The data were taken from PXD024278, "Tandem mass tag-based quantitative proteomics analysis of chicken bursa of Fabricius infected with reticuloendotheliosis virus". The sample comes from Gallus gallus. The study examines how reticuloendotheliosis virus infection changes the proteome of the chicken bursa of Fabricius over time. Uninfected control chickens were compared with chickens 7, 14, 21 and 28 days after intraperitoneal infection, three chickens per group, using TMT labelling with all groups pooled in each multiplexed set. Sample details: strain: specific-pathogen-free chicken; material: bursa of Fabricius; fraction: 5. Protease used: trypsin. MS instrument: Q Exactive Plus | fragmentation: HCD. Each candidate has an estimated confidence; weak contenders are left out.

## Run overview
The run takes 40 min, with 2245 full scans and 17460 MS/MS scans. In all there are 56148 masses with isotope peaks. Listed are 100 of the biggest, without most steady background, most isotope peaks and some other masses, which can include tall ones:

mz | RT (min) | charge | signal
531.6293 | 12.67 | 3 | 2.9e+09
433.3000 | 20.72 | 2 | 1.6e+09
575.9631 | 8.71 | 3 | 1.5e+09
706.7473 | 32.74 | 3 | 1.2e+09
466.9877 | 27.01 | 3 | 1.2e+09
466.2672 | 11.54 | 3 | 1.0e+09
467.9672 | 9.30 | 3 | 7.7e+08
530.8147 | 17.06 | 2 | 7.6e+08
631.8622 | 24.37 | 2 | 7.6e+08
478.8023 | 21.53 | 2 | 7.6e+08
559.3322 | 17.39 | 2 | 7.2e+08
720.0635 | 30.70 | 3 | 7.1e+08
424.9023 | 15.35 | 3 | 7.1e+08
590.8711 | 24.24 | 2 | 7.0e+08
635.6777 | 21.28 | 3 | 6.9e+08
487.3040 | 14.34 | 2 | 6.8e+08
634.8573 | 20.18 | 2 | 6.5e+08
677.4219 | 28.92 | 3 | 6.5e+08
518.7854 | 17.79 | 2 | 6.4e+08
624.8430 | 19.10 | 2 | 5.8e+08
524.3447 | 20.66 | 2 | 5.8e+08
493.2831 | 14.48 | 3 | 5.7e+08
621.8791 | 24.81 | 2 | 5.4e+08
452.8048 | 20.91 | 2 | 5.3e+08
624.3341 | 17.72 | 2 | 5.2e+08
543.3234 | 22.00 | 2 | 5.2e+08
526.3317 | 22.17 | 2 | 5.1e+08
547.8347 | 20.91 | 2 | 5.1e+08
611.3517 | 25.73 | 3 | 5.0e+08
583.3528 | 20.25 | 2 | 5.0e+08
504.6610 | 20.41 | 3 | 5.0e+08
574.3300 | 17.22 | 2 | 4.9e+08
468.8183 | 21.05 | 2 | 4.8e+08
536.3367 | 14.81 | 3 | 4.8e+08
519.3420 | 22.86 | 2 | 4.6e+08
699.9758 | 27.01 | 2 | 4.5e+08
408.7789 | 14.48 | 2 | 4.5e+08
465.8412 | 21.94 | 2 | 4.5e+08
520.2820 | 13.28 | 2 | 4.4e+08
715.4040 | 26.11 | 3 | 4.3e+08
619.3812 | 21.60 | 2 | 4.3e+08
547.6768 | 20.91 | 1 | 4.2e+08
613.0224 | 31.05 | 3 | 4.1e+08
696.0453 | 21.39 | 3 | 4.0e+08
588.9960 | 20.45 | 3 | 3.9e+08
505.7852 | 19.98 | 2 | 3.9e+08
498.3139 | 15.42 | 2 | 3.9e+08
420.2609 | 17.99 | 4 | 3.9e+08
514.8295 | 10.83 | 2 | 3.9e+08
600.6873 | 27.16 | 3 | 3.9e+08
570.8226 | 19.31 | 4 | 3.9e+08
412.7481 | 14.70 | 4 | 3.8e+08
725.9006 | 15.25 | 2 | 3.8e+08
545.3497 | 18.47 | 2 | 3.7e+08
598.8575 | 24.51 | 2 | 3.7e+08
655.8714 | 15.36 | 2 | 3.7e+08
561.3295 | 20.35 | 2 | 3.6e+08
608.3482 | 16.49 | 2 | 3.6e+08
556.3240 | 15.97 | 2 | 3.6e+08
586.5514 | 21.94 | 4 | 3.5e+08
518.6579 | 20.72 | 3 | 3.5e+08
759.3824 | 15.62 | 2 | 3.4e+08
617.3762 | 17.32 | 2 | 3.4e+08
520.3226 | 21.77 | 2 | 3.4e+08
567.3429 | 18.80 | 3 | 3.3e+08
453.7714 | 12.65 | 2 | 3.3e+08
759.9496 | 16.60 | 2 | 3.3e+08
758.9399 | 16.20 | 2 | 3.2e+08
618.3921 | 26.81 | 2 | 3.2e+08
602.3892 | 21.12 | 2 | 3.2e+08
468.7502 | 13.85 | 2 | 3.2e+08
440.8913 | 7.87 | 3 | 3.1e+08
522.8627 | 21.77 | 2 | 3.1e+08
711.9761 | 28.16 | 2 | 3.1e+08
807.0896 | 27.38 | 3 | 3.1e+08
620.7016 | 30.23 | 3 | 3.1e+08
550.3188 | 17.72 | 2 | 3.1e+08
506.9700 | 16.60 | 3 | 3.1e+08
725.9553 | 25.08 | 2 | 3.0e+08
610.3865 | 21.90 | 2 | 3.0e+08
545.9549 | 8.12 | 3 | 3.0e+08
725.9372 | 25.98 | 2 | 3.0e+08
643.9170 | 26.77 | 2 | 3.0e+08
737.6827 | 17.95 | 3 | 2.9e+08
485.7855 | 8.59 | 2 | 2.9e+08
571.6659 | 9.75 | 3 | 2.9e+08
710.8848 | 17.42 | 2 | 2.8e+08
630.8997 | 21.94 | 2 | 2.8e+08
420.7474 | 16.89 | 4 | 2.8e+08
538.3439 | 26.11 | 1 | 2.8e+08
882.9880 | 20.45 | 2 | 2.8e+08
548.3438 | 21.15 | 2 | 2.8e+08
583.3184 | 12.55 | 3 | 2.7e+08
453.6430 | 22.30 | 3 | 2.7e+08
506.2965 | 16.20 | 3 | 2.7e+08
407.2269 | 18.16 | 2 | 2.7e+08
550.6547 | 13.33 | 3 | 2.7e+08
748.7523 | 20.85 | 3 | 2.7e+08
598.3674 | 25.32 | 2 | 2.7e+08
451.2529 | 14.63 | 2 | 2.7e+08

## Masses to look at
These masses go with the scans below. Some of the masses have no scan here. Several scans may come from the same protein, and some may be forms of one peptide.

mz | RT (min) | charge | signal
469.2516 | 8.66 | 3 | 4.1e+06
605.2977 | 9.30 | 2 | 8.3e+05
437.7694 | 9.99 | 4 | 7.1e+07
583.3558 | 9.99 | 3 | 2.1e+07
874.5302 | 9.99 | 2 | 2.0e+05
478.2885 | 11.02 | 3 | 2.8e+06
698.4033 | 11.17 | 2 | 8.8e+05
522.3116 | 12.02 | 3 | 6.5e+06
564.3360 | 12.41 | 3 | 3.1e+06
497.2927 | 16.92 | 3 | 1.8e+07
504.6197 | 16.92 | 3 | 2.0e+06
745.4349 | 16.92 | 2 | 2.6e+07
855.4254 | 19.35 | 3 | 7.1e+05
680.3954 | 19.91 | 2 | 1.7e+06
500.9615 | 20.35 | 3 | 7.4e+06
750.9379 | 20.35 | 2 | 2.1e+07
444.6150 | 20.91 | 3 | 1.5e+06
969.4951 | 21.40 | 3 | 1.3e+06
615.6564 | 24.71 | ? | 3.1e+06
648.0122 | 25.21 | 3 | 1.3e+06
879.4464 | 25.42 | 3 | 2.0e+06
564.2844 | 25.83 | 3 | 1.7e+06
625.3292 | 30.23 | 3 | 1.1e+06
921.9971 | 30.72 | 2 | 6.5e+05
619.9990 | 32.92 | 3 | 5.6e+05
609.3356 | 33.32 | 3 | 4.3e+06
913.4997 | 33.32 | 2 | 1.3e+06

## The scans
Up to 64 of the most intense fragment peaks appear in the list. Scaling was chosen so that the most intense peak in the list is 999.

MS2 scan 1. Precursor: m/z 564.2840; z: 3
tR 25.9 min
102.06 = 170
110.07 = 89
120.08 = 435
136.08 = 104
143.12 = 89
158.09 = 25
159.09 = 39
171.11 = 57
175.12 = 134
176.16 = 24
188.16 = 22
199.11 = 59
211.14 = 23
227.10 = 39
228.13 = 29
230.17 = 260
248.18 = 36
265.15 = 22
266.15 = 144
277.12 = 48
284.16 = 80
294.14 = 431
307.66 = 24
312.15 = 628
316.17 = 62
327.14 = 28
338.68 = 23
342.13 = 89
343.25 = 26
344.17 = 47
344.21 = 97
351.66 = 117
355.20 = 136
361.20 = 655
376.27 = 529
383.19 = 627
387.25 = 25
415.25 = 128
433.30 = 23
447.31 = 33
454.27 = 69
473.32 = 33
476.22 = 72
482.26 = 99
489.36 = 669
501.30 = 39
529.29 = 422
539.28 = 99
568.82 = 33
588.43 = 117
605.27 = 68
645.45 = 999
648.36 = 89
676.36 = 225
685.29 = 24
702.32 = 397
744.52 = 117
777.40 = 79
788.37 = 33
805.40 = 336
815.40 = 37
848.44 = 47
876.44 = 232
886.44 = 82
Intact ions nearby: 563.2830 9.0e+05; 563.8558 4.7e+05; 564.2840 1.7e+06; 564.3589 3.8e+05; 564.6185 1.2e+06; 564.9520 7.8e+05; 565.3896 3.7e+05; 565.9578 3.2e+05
Assigned peaks: {"y1 +R": 175.12, "y2 +W": 361.20, "y3 +D": 476.22, "y4 +E": 605.27, "y5 +P": 702.32, "y5^2+": 351.66, "y6 +L": 815.40, "y7 +A": 886.44, "b1 +(tmt)-N": 344.21, "b2 +A": 415.25, "b3 +N": 529.29, "b4 +F": 676.36, "b5 +E": 805.40, "b6 +A": 876.44, "y1-17": 158.09, "y2-17": 344.17, "y5-17": 685.29, "b5-17": 788.37, "a2": 387.25, "a3": 501.30, "a4": 648.36, "a5": 777.40, "int. PED": 342.13, "imm. E": 102.06, "imm. F": 120.08, "imm. W": 159.09, "intact tag": 230.17}
Call: (tmt)-NANFEALPEDWR
Est. probability: 0.99
Protein: Formin binding protein 4 (FNBP4, A0A8V0ZE93)

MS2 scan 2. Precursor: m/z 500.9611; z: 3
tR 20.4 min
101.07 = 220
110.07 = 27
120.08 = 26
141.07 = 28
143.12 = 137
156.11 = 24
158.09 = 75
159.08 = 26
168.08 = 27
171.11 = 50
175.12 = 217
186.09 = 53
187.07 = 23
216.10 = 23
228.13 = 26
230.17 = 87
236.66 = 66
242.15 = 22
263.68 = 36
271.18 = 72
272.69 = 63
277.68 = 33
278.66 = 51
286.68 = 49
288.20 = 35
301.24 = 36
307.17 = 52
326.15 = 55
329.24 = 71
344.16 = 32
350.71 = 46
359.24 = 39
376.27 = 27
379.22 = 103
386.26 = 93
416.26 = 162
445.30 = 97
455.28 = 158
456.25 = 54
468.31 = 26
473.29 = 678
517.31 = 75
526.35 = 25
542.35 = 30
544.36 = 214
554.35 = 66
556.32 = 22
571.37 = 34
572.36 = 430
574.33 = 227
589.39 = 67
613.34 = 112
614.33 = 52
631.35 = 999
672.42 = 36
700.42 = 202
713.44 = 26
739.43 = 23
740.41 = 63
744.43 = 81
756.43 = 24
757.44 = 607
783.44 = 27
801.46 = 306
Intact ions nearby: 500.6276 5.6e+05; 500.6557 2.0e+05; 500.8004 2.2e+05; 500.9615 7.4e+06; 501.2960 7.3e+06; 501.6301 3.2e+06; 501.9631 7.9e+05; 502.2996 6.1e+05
Assigned peaks: {"y1 +R": 175.12, "y2 +L": 288.20, "y3 +A": 359.24, "y4 +G": 416.26, "y5 +T": 517.31, "y6 +G": 574.33, "y7 +G": 631.35, "y8 +L": 744.43, "y9 +G": 801.46, "b1 +(tmt)-V": 329.24, "b2 +G": 386.26, "b3 +S": 473.29, "b4 +V": 572.36, "b5 +Q": 700.42, "b6 +G": 757.44, "y1-17": 158.09, "y2-17": 271.18, "y6-18": 556.32, "y6-18^2+": 278.66, "y7-18": 613.34, "y7-17": 614.33, "y7-18^2+": 307.17, "y9-18": 783.44, "b3-18": 455.28, "b4-18": 554.35, "b6-18": 739.43, "b6-17": 740.41, "a1": 301.24, "a3": 445.30, "a4": 544.36, "a5": 672.42, "int. GT-18": 141.07, "int. GL-28": 143.12, "int. GT": 159.08, "int. GL": 171.11, "int. QG": 186.09, "int. GGT": 216.10, "int. VQ": 228.13, "int. GAL": 242.15, "imm. Q": 101.07, "intact tag": 230.17}
Call: (tmt)-VGSVQGLGGTGALR
Est. probability: 0.99
Protein: Aspartate aminotransferase, cytoplasmic (GOT1, P00504)

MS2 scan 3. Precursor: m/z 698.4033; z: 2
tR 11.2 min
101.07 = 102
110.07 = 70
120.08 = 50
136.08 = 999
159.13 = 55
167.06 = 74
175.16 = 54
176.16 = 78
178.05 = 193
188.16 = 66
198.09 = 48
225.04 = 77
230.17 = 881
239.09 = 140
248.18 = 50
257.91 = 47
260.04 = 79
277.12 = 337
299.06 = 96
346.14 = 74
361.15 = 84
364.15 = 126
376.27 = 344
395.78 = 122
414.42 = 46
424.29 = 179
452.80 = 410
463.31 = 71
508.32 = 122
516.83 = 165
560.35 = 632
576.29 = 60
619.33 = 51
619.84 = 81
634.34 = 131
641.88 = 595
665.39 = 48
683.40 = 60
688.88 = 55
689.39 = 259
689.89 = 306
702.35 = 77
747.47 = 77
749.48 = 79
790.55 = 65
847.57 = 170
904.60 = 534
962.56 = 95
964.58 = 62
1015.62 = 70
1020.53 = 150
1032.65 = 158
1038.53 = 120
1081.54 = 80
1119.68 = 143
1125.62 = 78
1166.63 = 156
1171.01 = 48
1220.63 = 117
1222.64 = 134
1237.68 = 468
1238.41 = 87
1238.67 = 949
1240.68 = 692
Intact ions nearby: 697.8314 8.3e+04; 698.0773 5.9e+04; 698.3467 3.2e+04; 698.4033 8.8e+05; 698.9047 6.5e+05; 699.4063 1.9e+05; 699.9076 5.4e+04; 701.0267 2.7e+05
Assigned peaks: {"y1 +K(tmt)": 376.27, "y3 +GK(tmt)": 790.55, "y4 +G": 847.57, "y4^2+": 424.29, "y5 +G": 904.60, "y5^2+": 452.80, "y6 +Q": 1032.65, "y6^2+": 516.83, "y7 +S": 1119.68, "y7^2+": 560.35, "y8^2+ +Y": 641.88, "b2 +(ac)-AY": 277.12, "b3 +S": 364.15, "b8": 1020.53, "y6-17": 1015.62, "y6-17^2+": 508.32, "b3-18": 346.14, "parent-17^2+": 689.89, "imm. Q": 101.07, "imm. Y": 136.08, "intact tag": 230.17}
Call: (ac)-AYSQGGGK(tmt)K(tmt)
Est. probability: 0.99
Protein: Histone deacetylase 2 (HDAC2, P56519)

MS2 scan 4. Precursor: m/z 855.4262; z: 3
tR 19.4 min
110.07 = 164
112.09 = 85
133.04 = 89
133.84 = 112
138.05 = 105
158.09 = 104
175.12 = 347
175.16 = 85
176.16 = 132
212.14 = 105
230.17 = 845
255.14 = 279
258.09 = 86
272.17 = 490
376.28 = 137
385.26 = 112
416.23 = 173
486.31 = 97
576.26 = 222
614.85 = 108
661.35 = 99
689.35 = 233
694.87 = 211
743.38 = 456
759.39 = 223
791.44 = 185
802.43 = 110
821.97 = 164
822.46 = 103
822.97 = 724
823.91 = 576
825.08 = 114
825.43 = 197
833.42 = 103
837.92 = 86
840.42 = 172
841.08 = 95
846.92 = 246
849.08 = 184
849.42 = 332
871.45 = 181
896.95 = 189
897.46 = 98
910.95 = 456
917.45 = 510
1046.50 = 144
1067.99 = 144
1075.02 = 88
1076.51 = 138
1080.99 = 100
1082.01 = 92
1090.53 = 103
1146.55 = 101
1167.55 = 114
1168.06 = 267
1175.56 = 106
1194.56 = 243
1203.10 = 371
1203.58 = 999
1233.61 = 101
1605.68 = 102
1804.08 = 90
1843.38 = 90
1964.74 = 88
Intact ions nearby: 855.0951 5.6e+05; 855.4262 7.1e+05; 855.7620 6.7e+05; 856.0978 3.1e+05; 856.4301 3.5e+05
Assigned peaks: {"y1 +R": 175.12, "y2 +P": 272.17, "y3 +I": 385.26, "y4 +T": 486.31, "y6 +PC(cam)": 743.38, "y7 +Q": 871.45, "y8^2+ +K(tmt)": 614.85, "y9^2+ +C(cam)": 694.87, "y10^2+ +E": 759.39, "y11^2+ +E": 823.91, "b2 +(tmt)-GE": 416.23, "b3 +C(cam)": 576.26, "b4 +L": 689.35, "b5 +I": 802.43, "b6 +D": 917.45, "b7 +E": 1046.50, "b8 +E": 1175.56, "b10^2+ +C(cam)K(tmt)": 846.92, "b11^2+ +Q": 910.95, "b15^2+": 1146.55, "y1-17": 158.09, "y2-17": 255.14, "b10-18^2+": 837.92, "b14-18^2+": 1080.99, "a4": 661.35, "parent-18^3+": 849.08, "parent-17^3+": 849.42, "int. PC(cam)": 258.09, "imm. R-17": 112.09, "imm. C(cam)": 133.04, "intact tag": 230.17}
Call: (tmt)-GEC(cam)LIDEEC(cam)K(tmt)QPC(cam)TIPR selected as M+1
Est. probability: 0.99
Protein: Transcriptional repressor NF-X1 (NFX1, A0A8V0XXS0)

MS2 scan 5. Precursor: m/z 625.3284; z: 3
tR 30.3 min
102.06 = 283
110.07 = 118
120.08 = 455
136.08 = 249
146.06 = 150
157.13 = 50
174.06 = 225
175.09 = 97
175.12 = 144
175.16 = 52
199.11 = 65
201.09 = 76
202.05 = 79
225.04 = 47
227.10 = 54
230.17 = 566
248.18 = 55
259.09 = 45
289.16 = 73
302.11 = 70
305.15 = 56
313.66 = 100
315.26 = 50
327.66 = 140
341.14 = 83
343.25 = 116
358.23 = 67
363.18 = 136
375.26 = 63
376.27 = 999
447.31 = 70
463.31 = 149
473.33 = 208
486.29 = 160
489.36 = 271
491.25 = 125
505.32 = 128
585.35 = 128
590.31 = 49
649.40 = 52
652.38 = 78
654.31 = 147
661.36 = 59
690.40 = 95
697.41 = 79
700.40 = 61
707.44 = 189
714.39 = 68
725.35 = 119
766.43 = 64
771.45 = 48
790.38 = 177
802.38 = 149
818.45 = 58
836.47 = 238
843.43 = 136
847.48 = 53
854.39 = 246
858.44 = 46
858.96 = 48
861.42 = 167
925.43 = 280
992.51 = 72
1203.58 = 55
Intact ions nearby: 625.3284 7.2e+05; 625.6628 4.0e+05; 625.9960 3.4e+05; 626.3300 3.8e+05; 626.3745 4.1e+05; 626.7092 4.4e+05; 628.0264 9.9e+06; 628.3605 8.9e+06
Assigned peaks: {"y1 +K(tmt)": 376.27, "y2 +L": 489.36, "y3 +W(diox)": 707.44, "y4 +E": 836.47, "b2 +(tmt)-M(ox)N": 491.25, "b3 +Y": 654.31, "b4 +A": 725.35, "b5 +E": 854.39, "b6 +A": 925.43, "y3-17": 690.40, "y4-18": 818.45, "b3-64": 590.31, "b6-64": 861.42, "imm. E": 102.06, "imm. Y": 136.08, "intact tag": 230.17}
Call: (tmt)-M(ox)NYAEAIEW(diox)LK(tmt)
Est. probability: 0.90
Protein: Asparagine--tRNA ligase, cytoplasmic (RCJMB04_13p14, Q5ZK08)

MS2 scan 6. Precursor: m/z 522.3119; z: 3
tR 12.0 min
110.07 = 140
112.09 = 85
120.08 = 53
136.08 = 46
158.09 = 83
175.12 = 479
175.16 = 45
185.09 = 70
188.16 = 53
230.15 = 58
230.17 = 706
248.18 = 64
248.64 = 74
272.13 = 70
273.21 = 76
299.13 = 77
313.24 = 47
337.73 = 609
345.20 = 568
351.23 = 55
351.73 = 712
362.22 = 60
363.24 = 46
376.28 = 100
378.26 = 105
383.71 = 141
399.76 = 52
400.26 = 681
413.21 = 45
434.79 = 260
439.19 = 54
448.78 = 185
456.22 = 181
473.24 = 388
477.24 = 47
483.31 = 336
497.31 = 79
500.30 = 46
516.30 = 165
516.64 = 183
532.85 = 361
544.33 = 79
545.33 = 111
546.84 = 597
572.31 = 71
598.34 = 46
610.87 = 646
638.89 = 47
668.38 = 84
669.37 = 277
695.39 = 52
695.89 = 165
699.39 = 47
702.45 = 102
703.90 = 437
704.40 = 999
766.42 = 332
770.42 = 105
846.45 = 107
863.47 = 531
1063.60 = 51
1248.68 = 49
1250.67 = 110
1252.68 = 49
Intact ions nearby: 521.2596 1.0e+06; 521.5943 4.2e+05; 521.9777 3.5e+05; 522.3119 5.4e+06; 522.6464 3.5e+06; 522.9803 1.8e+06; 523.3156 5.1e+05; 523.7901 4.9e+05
Assigned peaks: {"y1 +R": 175.12, "y4 +PSN": 473.24, "y5 +V": 572.31, "y6 +P": 669.37, "y7 +P": 766.42, "y7^2+": 383.71, "y8 +P": 863.47, "y9^2+ +K(tmt)": 610.87, "b1 +(tmt)-D": 345.20, "b2 +K(tmt)": 702.45, "b2^2+": 351.73, "b3^2+ +P": 400.26, "b4^2+ +P": 448.78, "b5^2+ +P": 497.31, "b6^2+ +V": 546.84, "b8^2+ +PS": 638.89, "y1-17": 158.09, "y2-17": 272.13, "y4-17": 456.22, "y8-17": 846.45, "parent-18^3+": 516.30, "int. PS": 185.09, "int. PSN": 299.13, "imm. R-17": 112.09, "intact tag": 230.17, "parent-18^3+ iso1": 516.64}
Call: (tmt)-DK(tmt)PPPVPSNR
Est. probability: 0.99
Protein: E3 ubiquitin-protein ligase CBL (CBL, A0A8V0ZY53)

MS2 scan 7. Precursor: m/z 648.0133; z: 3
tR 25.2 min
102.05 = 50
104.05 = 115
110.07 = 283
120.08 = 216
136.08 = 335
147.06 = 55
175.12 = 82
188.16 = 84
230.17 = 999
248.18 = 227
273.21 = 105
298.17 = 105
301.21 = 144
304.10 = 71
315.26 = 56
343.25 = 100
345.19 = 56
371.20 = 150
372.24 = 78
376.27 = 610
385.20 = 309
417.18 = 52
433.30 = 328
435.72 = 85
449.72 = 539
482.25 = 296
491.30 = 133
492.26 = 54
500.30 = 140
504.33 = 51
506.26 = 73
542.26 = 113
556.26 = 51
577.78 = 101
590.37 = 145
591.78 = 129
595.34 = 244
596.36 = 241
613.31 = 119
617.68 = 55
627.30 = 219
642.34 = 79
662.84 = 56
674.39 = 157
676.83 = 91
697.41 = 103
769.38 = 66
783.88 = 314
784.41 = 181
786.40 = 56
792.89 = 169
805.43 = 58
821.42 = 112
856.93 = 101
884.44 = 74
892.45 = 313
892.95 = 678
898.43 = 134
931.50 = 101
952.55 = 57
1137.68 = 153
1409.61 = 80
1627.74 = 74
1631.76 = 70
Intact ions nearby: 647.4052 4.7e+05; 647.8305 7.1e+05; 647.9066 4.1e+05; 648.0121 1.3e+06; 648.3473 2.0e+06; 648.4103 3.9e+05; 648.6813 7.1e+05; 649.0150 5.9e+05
Assigned peaks: none made
Call: no confident match

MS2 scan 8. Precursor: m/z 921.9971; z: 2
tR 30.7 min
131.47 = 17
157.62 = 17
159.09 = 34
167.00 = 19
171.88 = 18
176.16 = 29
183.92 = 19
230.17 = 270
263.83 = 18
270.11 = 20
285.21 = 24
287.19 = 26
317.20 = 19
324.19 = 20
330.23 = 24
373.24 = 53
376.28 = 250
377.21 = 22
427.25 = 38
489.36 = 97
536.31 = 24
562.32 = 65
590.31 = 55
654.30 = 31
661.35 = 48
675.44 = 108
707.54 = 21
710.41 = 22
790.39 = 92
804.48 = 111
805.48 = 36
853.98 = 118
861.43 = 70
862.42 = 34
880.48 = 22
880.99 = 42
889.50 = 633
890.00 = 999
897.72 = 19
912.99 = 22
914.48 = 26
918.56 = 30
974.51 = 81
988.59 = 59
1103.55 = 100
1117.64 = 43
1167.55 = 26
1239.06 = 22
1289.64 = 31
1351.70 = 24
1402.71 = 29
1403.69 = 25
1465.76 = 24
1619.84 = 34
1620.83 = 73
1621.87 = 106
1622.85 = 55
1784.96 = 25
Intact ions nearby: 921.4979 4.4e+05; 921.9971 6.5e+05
Assigned peaks: {"y1 +K(tmt)": 376.28, "y2 +L": 489.36, "y3 +W": 675.44, "y4 +E": 804.48, "y6 +AI": 988.59, "y7 +E": 1117.64, "b1 +(tmt)-M(ox)": 377.21, "b3 +NY": 654.30, "b8": 1167.55, "b2-64": 427.25, "b3-64": 590.31, "b4-64": 661.35, "b5-64": 790.39, "b6-64": 861.43, "b9-64": 1289.64, "b10-64": 1402.71, "parent-64^2+": 889.50, "parent-17^2+": 912.99, "imm. W": 159.09, "intact tag": 230.17, "parent-64^2+ iso1": 890.00}
Call: (tmt)-M(ox)NYAEAIEWLK(tmt) selected as M+1
Est. probability: 0.99
Protein: Asparagine--tRNA ligase, cytoplasmic (RCJMB04_13p14, Q5ZK08)

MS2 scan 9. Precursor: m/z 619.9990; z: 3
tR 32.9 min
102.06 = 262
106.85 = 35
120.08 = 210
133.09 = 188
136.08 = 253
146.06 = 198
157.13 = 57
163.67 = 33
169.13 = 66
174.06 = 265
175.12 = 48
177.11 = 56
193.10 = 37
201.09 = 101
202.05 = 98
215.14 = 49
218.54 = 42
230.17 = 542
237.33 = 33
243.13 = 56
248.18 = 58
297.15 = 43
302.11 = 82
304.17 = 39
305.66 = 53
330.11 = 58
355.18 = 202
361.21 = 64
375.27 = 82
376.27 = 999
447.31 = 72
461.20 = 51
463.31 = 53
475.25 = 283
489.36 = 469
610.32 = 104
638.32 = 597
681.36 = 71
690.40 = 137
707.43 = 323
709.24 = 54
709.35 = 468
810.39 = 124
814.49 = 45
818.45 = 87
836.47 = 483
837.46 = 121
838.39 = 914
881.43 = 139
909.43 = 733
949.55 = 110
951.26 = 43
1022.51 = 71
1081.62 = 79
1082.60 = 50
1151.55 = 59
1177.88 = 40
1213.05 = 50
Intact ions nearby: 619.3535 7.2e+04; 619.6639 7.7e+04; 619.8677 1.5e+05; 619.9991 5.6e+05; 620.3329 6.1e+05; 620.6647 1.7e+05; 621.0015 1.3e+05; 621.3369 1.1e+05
Against scan 5, this peptide measures about 15.99 Da lighter. Recurring here: scan 5's y1, y2, y3 and y4. Shifted by that mass: that scan's b2 to 475.25, b3 to 638.32, b4 to 709.35, b5 to 838.39, b6 to 909.43.
Assigned peaks: {"y1 +K(tmt)": 376.27, "y2 +L": 489.36, "y3 +W(diox)": 707.43, "y4 +E": 836.47, "y5 +I": 949.55, "b1 +(tmt)-M": 361.21, "b2 +N": 475.25, "b3 +Y": 638.32, "b4 +A": 709.35, "b5 +E": 838.39, "b6 +A": 909.43, "b7 +I": 1022.51, "b8 +E": 1151.55, "y3-17": 690.40, "y4-18": 818.45, "a3": 610.32, "a4": 681.36, "a5": 810.39, "int. AE": 201.09, "int. IE-28": 215.14, "int. IE": 243.13, "int. IEW(diox)": 461.20, "imm. E": 102.06, "imm. Y": 136.08, "intact tag": 230.17}
Call: (tmt)-MNYAEAIEW(diox)LK(tmt)
Est. probability: 0.90
Protein: Asparagine--tRNA ligase, cytoplasmic (RCJMB04_13p14, Q5ZK08)

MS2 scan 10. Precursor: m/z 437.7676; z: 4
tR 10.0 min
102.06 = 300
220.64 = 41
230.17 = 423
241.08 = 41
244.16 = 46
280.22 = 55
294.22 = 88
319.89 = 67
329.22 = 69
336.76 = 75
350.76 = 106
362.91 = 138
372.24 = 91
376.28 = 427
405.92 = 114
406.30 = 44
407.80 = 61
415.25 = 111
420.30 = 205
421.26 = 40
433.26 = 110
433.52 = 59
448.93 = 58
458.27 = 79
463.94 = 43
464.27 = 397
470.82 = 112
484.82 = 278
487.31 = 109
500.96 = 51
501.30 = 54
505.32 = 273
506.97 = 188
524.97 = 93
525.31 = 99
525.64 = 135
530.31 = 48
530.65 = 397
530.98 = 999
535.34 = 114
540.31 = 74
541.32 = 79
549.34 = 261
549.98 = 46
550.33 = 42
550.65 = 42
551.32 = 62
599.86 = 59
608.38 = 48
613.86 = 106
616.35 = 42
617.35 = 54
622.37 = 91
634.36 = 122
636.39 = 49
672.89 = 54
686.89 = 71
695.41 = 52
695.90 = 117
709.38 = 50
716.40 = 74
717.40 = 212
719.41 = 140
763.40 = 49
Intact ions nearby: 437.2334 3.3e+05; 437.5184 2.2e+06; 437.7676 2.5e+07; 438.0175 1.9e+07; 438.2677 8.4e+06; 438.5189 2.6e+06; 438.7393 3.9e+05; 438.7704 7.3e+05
Assigned peaks: {"y1 +K(tmt)": 376.28, "y2 +E": 505.32, "y3 +E": 634.36, "y4 +E": 763.40, "b1^2+ +(tmt)-K(tmt)": 294.22, "b2^2+ +I": 350.76, "b4^3+ +RE": 329.22, "b5^3+ +E": 372.24, "b6^2+ +E": 622.37, "b6^3+": 415.25, "b7^2+ +E": 686.89, "b7^3+": 458.27, "y2-18": 487.31, "y2-18^2+": 244.16, "y3-18": 616.35, "b3-17^2+": 420.30, "b4-17^2+": 484.82, "b5-17^2+": 549.34, "b6-17^2+": 613.86, "parent-18^4+": 433.26, "imm. E": 102.06, "intact tag": 230.17, "parent-18^4+ iso1": 433.52}
Call: (tmt)-K(tmt)IREEEEK(tmt)
Est. probability: 0.99
Protein: Caldesmon 1 (CALD1, A0A8V0YSR1)

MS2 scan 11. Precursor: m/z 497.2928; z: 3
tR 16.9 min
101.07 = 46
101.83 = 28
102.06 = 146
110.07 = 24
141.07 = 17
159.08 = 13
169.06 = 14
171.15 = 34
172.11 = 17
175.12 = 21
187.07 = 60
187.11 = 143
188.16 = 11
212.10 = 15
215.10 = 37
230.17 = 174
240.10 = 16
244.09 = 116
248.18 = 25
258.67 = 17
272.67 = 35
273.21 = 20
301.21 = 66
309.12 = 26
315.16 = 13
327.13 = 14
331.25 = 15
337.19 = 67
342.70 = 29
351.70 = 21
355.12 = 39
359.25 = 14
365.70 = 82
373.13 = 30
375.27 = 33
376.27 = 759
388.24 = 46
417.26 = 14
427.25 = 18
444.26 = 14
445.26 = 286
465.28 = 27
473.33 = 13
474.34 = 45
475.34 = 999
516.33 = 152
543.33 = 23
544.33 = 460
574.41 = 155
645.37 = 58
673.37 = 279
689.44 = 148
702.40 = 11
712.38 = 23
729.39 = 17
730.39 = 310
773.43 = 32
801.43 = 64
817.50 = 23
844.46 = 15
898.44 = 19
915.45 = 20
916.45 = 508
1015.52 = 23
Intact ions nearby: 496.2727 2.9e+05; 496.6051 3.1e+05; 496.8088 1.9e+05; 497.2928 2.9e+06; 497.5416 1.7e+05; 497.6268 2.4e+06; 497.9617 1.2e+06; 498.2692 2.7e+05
Assigned peaks: {"y1 +K(tmt)": 376.27, "y2 +V": 475.34, "y3 +V": 574.41, "y4 +D": 689.44, "y6 +GA": 817.50, "b1 +(tmt)-A": 301.21, "b2 +S": 388.24, "b3 +G": 445.26, "b4 +V": 544.33, "b5 +E": 673.37, "b6 +G": 730.39, "b7 +A": 801.43, "b8 +D": 916.45, "b9 +V": 1015.52, "y1-17": 359.25, "b3-18": 427.25, "b6-18": 712.38, "b8-18": 898.44, "a1": 273.21, "a3": 417.26, "a4": 516.33, "a5": 645.37, "a6": 702.40, "a7": 773.43, "int. EG-28": 159.08, "int. EG-18": 169.06, "int. EG": 187.07, "int. DV-28": 187.11, "int. DV": 215.10, "int. GAD": 244.09, "int. EGAD": 373.13, "imm. E": 102.06, "intact tag": 230.17}
Call: (tmt)-ASGVEGADVVK(tmt)
Est. probability: 0.99
Protein: hexokinase (HK1, A0A8V0ZU96)

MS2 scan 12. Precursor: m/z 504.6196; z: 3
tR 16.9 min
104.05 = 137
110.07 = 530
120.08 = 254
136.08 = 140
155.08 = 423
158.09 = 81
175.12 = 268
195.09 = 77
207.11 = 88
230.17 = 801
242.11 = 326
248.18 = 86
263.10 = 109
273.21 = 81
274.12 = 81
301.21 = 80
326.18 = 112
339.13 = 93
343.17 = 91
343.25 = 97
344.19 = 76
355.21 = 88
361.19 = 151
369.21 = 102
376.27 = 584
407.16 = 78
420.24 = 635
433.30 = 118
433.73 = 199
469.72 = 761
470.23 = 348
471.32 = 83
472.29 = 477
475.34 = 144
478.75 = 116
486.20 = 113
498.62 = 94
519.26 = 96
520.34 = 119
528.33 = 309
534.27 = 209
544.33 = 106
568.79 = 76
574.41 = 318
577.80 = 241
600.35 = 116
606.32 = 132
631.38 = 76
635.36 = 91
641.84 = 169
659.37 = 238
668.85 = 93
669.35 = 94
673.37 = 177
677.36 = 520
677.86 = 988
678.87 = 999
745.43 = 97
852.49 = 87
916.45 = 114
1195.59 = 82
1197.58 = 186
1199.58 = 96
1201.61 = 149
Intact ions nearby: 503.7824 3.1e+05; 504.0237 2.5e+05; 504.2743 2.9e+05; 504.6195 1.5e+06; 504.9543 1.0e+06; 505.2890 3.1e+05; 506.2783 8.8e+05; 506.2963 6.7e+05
Relative to scan 11, the neutral mass is about 21.98 Da heavier. The peaks in common include that scan's b1, b4, b5, y1, y2 and y3.
Assigned peaks: {"y1 +K(tmt)": 376.27, "y2 +V": 475.34, "y3 +V": 574.41, "y6^2+ +GAD(na)": 420.24, "y10^2+": 606.32, "b1 +(tmt)-A": 301.21, "b4 +SGV": 544.33, "b5 +E": 673.37, "a1": 273.21, "parent-18^3+": 498.62, "intact tag": 230.17}
Call: (tmt)-ASGVEGADVVK(tmt) plus a sodium ion in place of a proton (+21.982 Da), site not determined
Est. probability: 0.90
Protein: hexokinase (HK1, A0A8V0ZU96)

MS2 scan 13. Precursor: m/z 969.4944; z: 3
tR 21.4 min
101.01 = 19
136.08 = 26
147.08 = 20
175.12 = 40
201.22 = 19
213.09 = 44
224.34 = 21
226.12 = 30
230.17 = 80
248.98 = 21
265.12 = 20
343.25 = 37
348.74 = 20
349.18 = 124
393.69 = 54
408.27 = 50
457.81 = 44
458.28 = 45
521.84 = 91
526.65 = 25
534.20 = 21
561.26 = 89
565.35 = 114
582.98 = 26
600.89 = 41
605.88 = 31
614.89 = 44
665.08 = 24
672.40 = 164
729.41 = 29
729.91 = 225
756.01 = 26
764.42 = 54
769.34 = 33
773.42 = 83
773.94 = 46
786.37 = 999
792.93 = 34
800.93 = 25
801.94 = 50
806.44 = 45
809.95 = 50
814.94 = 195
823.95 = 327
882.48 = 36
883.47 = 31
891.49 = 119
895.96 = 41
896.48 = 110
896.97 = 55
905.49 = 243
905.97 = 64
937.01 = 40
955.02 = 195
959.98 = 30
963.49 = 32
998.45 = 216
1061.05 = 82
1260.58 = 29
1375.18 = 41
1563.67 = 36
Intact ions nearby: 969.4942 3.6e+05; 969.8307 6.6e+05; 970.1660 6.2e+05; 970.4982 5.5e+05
Assigned peaks: {"y1 +R": 175.12, "y3 +SS": 349.18, "y5 +PD": 561.26, "y7 +PQ": 786.37, "y7^2+": 393.69, "y9 +PD": 998.45, "y11 +YV": 1260.58, "b1 +(tmt)-I": 343.25, "b2 +D": 458.28, "b3^2+ +K(tmt)": 408.27, "b4^2+ +V": 457.81, "b5^2+ +Q": 521.84, "b6^2+ +S": 565.35, "b7^2+ +V": 614.89, "b8^2+ +D": 672.40, "b9^2+ +D": 729.91, "b10^2+ +S": 773.42, "b11^2+ +T": 823.95, "b12^2+ +Y": 905.49, "b13^2+ +V": 955.02, "b15^2+ +PD": 1061.05, "y7-17": 769.34, "b7-18^2+": 605.88, "b10-18^2+": 764.42, "b11-18^2+": 814.94, "b12-18^2+": 896.48, "b12-17^2+": 896.97, "parent-18^3+": 963.49, "int. PD": 213.09, "int. PQ": 226.12, "int. TY": 265.12, "imm. Y": 136.08, "intact tag": 230.17}
Call: (tmt)-IDK(tmt)VQSVDDSTYVPDPQPDSSR
Est. probability: 0.99
Protein: Sad1 and UNC84 domain containing 1 (SUN1, A0A8V0ZH50)

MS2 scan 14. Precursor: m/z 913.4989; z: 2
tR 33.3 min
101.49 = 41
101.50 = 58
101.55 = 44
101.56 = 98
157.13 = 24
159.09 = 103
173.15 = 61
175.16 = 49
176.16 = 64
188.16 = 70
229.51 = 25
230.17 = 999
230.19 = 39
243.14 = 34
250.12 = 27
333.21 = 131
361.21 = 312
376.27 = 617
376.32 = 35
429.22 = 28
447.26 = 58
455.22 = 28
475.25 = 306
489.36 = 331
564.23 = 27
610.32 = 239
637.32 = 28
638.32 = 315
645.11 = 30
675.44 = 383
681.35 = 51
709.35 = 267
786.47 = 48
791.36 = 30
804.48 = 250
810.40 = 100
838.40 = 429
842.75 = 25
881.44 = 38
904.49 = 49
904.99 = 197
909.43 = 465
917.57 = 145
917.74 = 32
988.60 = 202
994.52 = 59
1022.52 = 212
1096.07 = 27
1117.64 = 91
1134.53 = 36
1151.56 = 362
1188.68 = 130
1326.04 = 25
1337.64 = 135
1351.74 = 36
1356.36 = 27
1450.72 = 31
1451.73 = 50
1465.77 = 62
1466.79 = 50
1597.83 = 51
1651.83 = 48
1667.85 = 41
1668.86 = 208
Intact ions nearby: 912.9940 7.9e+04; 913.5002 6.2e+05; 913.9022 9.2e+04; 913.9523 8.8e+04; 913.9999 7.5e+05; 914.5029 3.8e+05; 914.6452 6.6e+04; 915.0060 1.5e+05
Against scan 9, the neutral mass is about 31.99 Da lighter. The peaks in common include scan 9's b3, b4, b5, b6, b7, b8, y1 and y2. Moved by the same mass: scan 9's y3 to 675.44, y4 to 804.48, y5 to 917.57.
Assigned peaks: {"y1 +K(tmt)": 376.27, "y2 +L": 489.36, "y3 +W": 675.44, "y4 +E": 804.48, "y5 +I": 917.57, "y6 +A": 988.60, "y7 +E": 1117.64, "y8 +A": 1188.68, "y9 +Y": 1351.74, "b1 +(tmt)-M": 361.21, "b2 +N": 475.25, "b3 +Y": 638.32, "b4 +A": 709.35, "b5 +E": 838.40, "b6 +A": 909.43, "b7 +I": 1022.52, "b8 +E": 1151.56, "b9 +W": 1337.64, "b10 +L": 1450.72, "y4-18": 786.47, "b8-17": 1134.53, "a1": 333.21, "a2": 447.26, "a3": 610.32, "a5": 810.40, "a6": 881.44, "a7": 994.52, "parent-18^2+": 904.49, "parent-17^2+": 904.99, "int. IE": 243.14, "imm. W": 159.09, "intact tag": 230.17, "b10 iso1": 1451.73}
Call: (tmt)-MNYAEAIEWLK(tmt)
Est. probability: 0.99
Protein: Asparagine--tRNA ligase, cytoplasmic (RCJMB04_13p14, Q5ZK08)

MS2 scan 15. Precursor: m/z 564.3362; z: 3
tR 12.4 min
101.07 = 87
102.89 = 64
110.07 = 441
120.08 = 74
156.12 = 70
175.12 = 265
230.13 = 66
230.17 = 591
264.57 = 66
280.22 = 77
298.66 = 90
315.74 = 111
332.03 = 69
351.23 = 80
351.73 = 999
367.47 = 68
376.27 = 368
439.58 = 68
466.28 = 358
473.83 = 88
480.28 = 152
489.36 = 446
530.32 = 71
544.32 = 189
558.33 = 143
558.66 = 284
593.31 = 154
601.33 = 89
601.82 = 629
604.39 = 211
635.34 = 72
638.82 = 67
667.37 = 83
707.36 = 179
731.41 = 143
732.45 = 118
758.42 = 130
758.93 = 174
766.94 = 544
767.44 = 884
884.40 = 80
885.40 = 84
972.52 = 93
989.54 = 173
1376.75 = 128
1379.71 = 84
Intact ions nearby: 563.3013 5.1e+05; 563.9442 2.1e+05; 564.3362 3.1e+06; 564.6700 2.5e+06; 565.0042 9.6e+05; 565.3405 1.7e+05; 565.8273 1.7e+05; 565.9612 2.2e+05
Assigned peaks: {"y1 +K(tmt)": 376.27, "y2 +L": 489.36, "y3 +D": 604.39, "y4 +Q": 732.45, "y6 +QE": 989.54, "b2^2+ +(tmt)-K(tmt)D": 351.73, "b4^2+ +QE": 480.28, "b5^2+ +Q": 544.32, "b6^2+ +D": 601.82, "y6-17": 972.52, "b6-17^2+": 593.31, "parent-18^3+": 558.33, "parent-17^3+": 558.66, "imm. Q": 101.07, "intact tag": 230.17}
Call: (tmt)-K(tmt)DQEQDLK(tmt)
Est. probability: 0.99
Protein: Serine/threonine-protein phosphatase CPPED1 (CPPED1, A0A8V0ZCV8)

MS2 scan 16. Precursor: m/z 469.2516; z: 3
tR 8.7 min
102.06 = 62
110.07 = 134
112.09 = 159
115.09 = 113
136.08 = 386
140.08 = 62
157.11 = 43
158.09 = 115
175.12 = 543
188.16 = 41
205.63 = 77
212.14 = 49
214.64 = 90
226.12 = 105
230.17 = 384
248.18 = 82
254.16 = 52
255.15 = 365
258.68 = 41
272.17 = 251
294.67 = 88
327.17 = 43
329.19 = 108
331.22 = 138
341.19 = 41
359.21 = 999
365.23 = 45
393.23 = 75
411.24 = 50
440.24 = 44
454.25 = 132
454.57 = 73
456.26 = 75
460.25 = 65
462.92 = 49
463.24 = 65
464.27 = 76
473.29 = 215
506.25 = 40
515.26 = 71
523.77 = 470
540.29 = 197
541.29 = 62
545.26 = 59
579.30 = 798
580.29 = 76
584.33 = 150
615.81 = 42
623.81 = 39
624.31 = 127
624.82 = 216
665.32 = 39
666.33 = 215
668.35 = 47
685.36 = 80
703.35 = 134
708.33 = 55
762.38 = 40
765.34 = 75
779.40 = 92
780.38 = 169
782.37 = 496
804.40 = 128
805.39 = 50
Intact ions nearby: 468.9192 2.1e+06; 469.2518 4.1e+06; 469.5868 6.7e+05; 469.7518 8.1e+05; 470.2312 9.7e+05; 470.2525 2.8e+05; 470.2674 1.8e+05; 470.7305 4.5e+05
Assigned peaks: {"y1 +R": 175.12, "y2 +P": 272.17, "y3^2+ +R": 214.64, "y8^2+": 523.77, "b1 +(tmt)-E": 359.21, "b2 +P": 456.26, "b3 +Q": 584.33, "b4 +T": 685.36, "y1-18": 157.11, "y1-17": 158.09, "y2-17": 255.15, "y3-17": 411.24, "y4-17": 540.29, "y5-17": 703.35, "y6-17": 804.40, "y8-17^2+": 515.26, "b4-17": 668.35, "a1": 331.22, "parent-18^3+": 462.92, "parent-17^3+": 463.24, "int. PQ": 226.12, "int. PQT": 327.17, "imm. E": 102.06, "imm. R-17": 112.09, "imm. Y": 136.08, "intact tag": 230.17}
Call: (tmt)-EPQTYERPR selected as M+1
Est. probability: 0.99
Protein: DNA mismatch repair protein (MSH3, A0A8V0XSB3)

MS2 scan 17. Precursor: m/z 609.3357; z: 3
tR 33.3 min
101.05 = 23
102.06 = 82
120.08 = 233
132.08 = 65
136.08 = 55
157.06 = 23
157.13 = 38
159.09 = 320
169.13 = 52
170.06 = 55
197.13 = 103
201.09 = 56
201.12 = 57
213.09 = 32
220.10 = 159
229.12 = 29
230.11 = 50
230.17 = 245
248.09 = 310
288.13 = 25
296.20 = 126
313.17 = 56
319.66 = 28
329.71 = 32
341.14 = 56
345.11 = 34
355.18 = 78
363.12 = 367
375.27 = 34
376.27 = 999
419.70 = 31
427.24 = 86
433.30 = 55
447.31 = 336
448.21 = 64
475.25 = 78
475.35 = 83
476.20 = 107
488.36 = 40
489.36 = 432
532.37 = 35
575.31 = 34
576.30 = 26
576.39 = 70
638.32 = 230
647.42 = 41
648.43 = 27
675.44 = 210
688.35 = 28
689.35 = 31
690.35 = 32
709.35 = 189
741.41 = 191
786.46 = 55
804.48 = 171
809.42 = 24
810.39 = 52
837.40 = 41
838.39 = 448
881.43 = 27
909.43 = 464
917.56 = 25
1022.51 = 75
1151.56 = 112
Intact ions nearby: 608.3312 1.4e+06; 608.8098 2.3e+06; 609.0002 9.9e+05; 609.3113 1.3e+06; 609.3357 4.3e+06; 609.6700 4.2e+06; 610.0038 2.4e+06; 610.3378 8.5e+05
Same neutral mass as scan 14, in a different charge state and at about the same time. Shared peaks include that scan's b6, b7, b8, y1, y2, y3, y4 and y5.
Assigned peaks: {"y1 +K(tmt)": 376.27, "y2 +L": 489.36, "y3 +W": 675.44, "y4 +E": 804.48, "y5 +I": 917.56, "b2 +(tmt)-MN": 475.25, "b3 +Y": 638.32, "b4 +A": 709.35, "b5 +E": 838.39, "b6 +A": 909.43, "b7 +I": 1022.51, "b8 +E": 1151.56, "y3-17^2+": 329.71, "y4-18": 786.46, "a5": 810.39, "a6": 881.43, "int. AE": 201.09, "imm. E": 102.06, "imm. Y": 136.08, "imm. W": 159.09, "intact tag": 230.17}
Call: (tmt)-MNYAEAIEWLK(tmt)
Est. probability: 0.99
Protein: Asparagine--tRNA ligase, cytoplasmic (RCJMB04_13p14, Q5ZK08)

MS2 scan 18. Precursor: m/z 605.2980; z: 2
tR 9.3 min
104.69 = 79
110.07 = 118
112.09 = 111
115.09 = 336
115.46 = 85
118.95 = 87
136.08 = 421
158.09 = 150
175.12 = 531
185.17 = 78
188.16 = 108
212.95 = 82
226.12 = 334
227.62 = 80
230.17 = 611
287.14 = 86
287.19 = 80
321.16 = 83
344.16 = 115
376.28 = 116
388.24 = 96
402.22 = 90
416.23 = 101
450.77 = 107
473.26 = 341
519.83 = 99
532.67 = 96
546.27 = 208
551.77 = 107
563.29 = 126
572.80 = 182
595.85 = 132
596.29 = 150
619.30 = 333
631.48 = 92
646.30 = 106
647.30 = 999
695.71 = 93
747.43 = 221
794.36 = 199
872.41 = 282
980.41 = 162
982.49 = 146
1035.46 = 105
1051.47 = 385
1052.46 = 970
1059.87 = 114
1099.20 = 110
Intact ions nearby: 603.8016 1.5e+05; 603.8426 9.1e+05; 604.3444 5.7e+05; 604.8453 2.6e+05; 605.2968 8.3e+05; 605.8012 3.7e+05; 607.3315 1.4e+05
Assigned peaks: none made
Call: not identified

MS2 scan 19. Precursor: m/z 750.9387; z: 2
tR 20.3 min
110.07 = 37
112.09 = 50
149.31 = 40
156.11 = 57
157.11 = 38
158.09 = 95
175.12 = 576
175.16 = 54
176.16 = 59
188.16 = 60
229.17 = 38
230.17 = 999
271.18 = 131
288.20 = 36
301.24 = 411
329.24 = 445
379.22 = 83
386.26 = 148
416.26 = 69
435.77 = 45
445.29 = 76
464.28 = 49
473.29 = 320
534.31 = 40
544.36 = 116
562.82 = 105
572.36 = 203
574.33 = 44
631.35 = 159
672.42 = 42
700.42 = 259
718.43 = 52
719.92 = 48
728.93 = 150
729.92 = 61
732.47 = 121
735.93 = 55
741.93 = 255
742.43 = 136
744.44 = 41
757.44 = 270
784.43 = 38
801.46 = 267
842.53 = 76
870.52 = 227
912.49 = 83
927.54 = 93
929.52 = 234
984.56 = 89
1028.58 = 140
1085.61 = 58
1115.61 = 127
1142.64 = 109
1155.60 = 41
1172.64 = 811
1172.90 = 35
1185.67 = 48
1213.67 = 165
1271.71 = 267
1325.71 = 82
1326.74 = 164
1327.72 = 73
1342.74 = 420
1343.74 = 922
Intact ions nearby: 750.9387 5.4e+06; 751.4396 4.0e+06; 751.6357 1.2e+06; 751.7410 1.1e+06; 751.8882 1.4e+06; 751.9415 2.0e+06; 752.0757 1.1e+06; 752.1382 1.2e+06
The same neutral mass as scan 2, at another charge and at about the same time. Shared peaks include that scan's b6, y1, y2, y4, y6, y7, y8 and y9.
Assigned peaks: {"y1 +R": 175.12, "y2 +L": 288.20, "y4 +GA": 416.26, "y6 +GT": 574.33, "y7 +G": 631.35, "y8 +L": 744.44, "y9 +G": 801.46, "y10 +Q": 929.52, "y11 +V": 1028.58, "y12 +S": 1115.61, "y13 +G": 1172.64, "b1 +(tmt)-V": 329.24, "b2 +G": 386.26, "b3 +S": 473.29, "b4 +V": 572.36, "b5 +Q": 700.42, "b6 +G": 757.44, "b7 +L": 870.52, "b8 +G": 927.54, "b9 +G": 984.56, "b10 +T": 1085.61, "b11 +G": 1142.64, "b12 +A": 1213.67, "y1-18": 157.11, "y1-17": 158.09, "y2-17": 271.18, "y9-17": 784.43, "y10-17": 912.49, "y13-17": 1155.60, "a1": 301.24, "a3": 445.29, "a4": 544.36, "a5": 672.42, "a7": 842.53, "a12": 1185.67, "parent-18^2+": 741.93, "parent-17^2+": 742.43, "imm. R-17": 112.09, "intact tag": 230.17}
Call: (tmt)-VGSVQGLGGTGALR
Est. probability: 0.99
Protein: Aspartate aminotransferase, cytoplasmic (GOT1, P00504)

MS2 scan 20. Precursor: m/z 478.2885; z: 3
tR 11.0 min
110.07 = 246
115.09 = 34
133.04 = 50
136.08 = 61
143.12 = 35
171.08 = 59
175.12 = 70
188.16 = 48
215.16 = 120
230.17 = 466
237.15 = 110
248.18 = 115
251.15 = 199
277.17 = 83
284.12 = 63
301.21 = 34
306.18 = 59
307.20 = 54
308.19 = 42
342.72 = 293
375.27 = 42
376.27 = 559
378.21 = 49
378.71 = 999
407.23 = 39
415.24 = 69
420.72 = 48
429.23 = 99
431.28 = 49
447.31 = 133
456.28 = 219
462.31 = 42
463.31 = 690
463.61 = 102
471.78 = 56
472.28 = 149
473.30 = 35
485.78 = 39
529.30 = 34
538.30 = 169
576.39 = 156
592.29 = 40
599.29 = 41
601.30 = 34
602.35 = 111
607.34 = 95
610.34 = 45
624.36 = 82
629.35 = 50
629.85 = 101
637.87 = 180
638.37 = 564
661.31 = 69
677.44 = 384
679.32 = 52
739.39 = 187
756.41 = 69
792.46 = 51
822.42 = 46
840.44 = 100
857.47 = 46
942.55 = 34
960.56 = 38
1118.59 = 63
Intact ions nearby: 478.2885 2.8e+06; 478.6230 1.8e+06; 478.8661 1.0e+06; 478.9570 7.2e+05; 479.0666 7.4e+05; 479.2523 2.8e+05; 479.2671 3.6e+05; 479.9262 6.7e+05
Assigned peaks: {"y1 +K(tmt)": 376.27, "y2 +S": 463.31, "y3 +I": 576.39, "y4 +T": 677.44, "y5 +D": 792.46, "y7 +PA": 960.56, "b2 +(tmt)-SR": 473.30, "b2^2+": 237.15, "b5 +PAD": 756.41, "b5^2+": 378.71, "b6 +T": 857.47, "b6^2+": 429.23, "b7^2+ +I": 485.78, "b8^2+ +S": 529.30, "y7-18": 942.55, "y7-18^2+": 471.78, "b2-17": 456.28, "b3-17^2+": 277.17, "b4-17": 624.36, "b5-17": 739.39, "b6-17": 840.44, "b6-17^2+": 420.72, "parent-18^3+": 472.28, "int. PAD": 284.12, "intact tag": 230.17}
Call: (tmt)-SRPADTISK(tmt)
Est. probability: 0.99
Protein: Endothelial cell adhesion molecule (ESAM, A0A8V0ZTK3)

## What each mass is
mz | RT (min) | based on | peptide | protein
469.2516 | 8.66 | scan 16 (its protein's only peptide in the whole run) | (tmt)-EPQTYERPR selected as M+1 | MSH3 (rests on one peptide)
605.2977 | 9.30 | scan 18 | unknown | -
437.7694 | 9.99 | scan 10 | (tmt)-K(tmt)IREEEEK(tmt) | CALD1
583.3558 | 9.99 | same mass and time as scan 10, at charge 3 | (tmt)-K(tmt)IREEEEK(tmt) | CALD1
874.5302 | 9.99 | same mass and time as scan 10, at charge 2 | (tmt)-K(tmt)IREEEEK(tmt) | CALD1
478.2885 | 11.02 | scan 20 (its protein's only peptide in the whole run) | (tmt)-SRPADTISK(tmt) | ESAM (rests on one peptide)
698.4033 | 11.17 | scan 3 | (ac)-AYSQGGGK(tmt)K(tmt) | HDAC2
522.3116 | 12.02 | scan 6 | (tmt)-DK(tmt)PPPVPSNR | CBL
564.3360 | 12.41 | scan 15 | (tmt)-K(tmt)DQEQDLK(tmt) | CPPED1
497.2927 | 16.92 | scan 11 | (tmt)-ASGVEGADVVK(tmt) | HK1
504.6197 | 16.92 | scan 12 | (tmt)-ASGVEGADVVK(tmt) and a sodium ion in place of a proton (+21.982 Da), position not fixed by the fragments | HK1
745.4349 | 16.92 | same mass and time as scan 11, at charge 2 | (tmt)-ASGVEGADVVK(tmt) | HK1
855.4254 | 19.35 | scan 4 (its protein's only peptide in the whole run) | (tmt)-GEC(cam)LIDEEC(cam)K(tmt)QPC(cam)TIPR selected as M+1 | NFX1 (rests on one peptide)
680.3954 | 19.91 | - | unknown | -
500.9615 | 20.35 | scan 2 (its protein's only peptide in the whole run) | (tmt)-VGSVQGLGGTGALR | GOT1 (rests on one peptide)
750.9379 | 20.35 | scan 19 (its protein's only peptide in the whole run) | (tmt)-VGSVQGLGGTGALR | GOT1 (rests on one peptide)
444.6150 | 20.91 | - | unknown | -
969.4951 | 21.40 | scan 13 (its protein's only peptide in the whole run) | (tmt)-IDK(tmt)VQSVDDSTYVPDPQPDSSR | SUN1 (rests on one peptide)
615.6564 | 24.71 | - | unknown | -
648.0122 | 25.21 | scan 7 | unknown | -
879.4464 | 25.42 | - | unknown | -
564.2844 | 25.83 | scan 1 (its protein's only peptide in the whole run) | (tmt)-NANFEALPEDWR | FNBP4 (rests on one peptide)
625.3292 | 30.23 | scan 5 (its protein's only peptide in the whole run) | (tmt)-M(ox)NYAEAIEW(diox)LK(tmt) | Asparagine--tRNA ligase, cytoplasmic (Q5ZK08) (rests on one peptide)
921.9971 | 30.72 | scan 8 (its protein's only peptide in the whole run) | (tmt)-M(ox)NYAEAIEWLK(tmt) selected as M+1 | Asparagine--tRNA ligase, cytoplasmic (Q5ZK08) (rests on one peptide)
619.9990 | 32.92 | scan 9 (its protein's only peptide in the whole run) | (tmt)-MNYAEAIEW(diox)LK(tmt) | Asparagine--tRNA ligase, cytoplasmic (Q5ZK08) (rests on one peptide)
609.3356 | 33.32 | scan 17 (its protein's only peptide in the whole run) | (tmt)-MNYAEAIEWLK(tmt) | Asparagine--tRNA ligase, cytoplasmic (Q5ZK08) (rests on one peptide)
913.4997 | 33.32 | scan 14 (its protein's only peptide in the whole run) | (tmt)-MNYAEAIEWLK(tmt) | Asparagine--tRNA ligase, cytoplasmic (Q5ZK08) (rests on one peptide)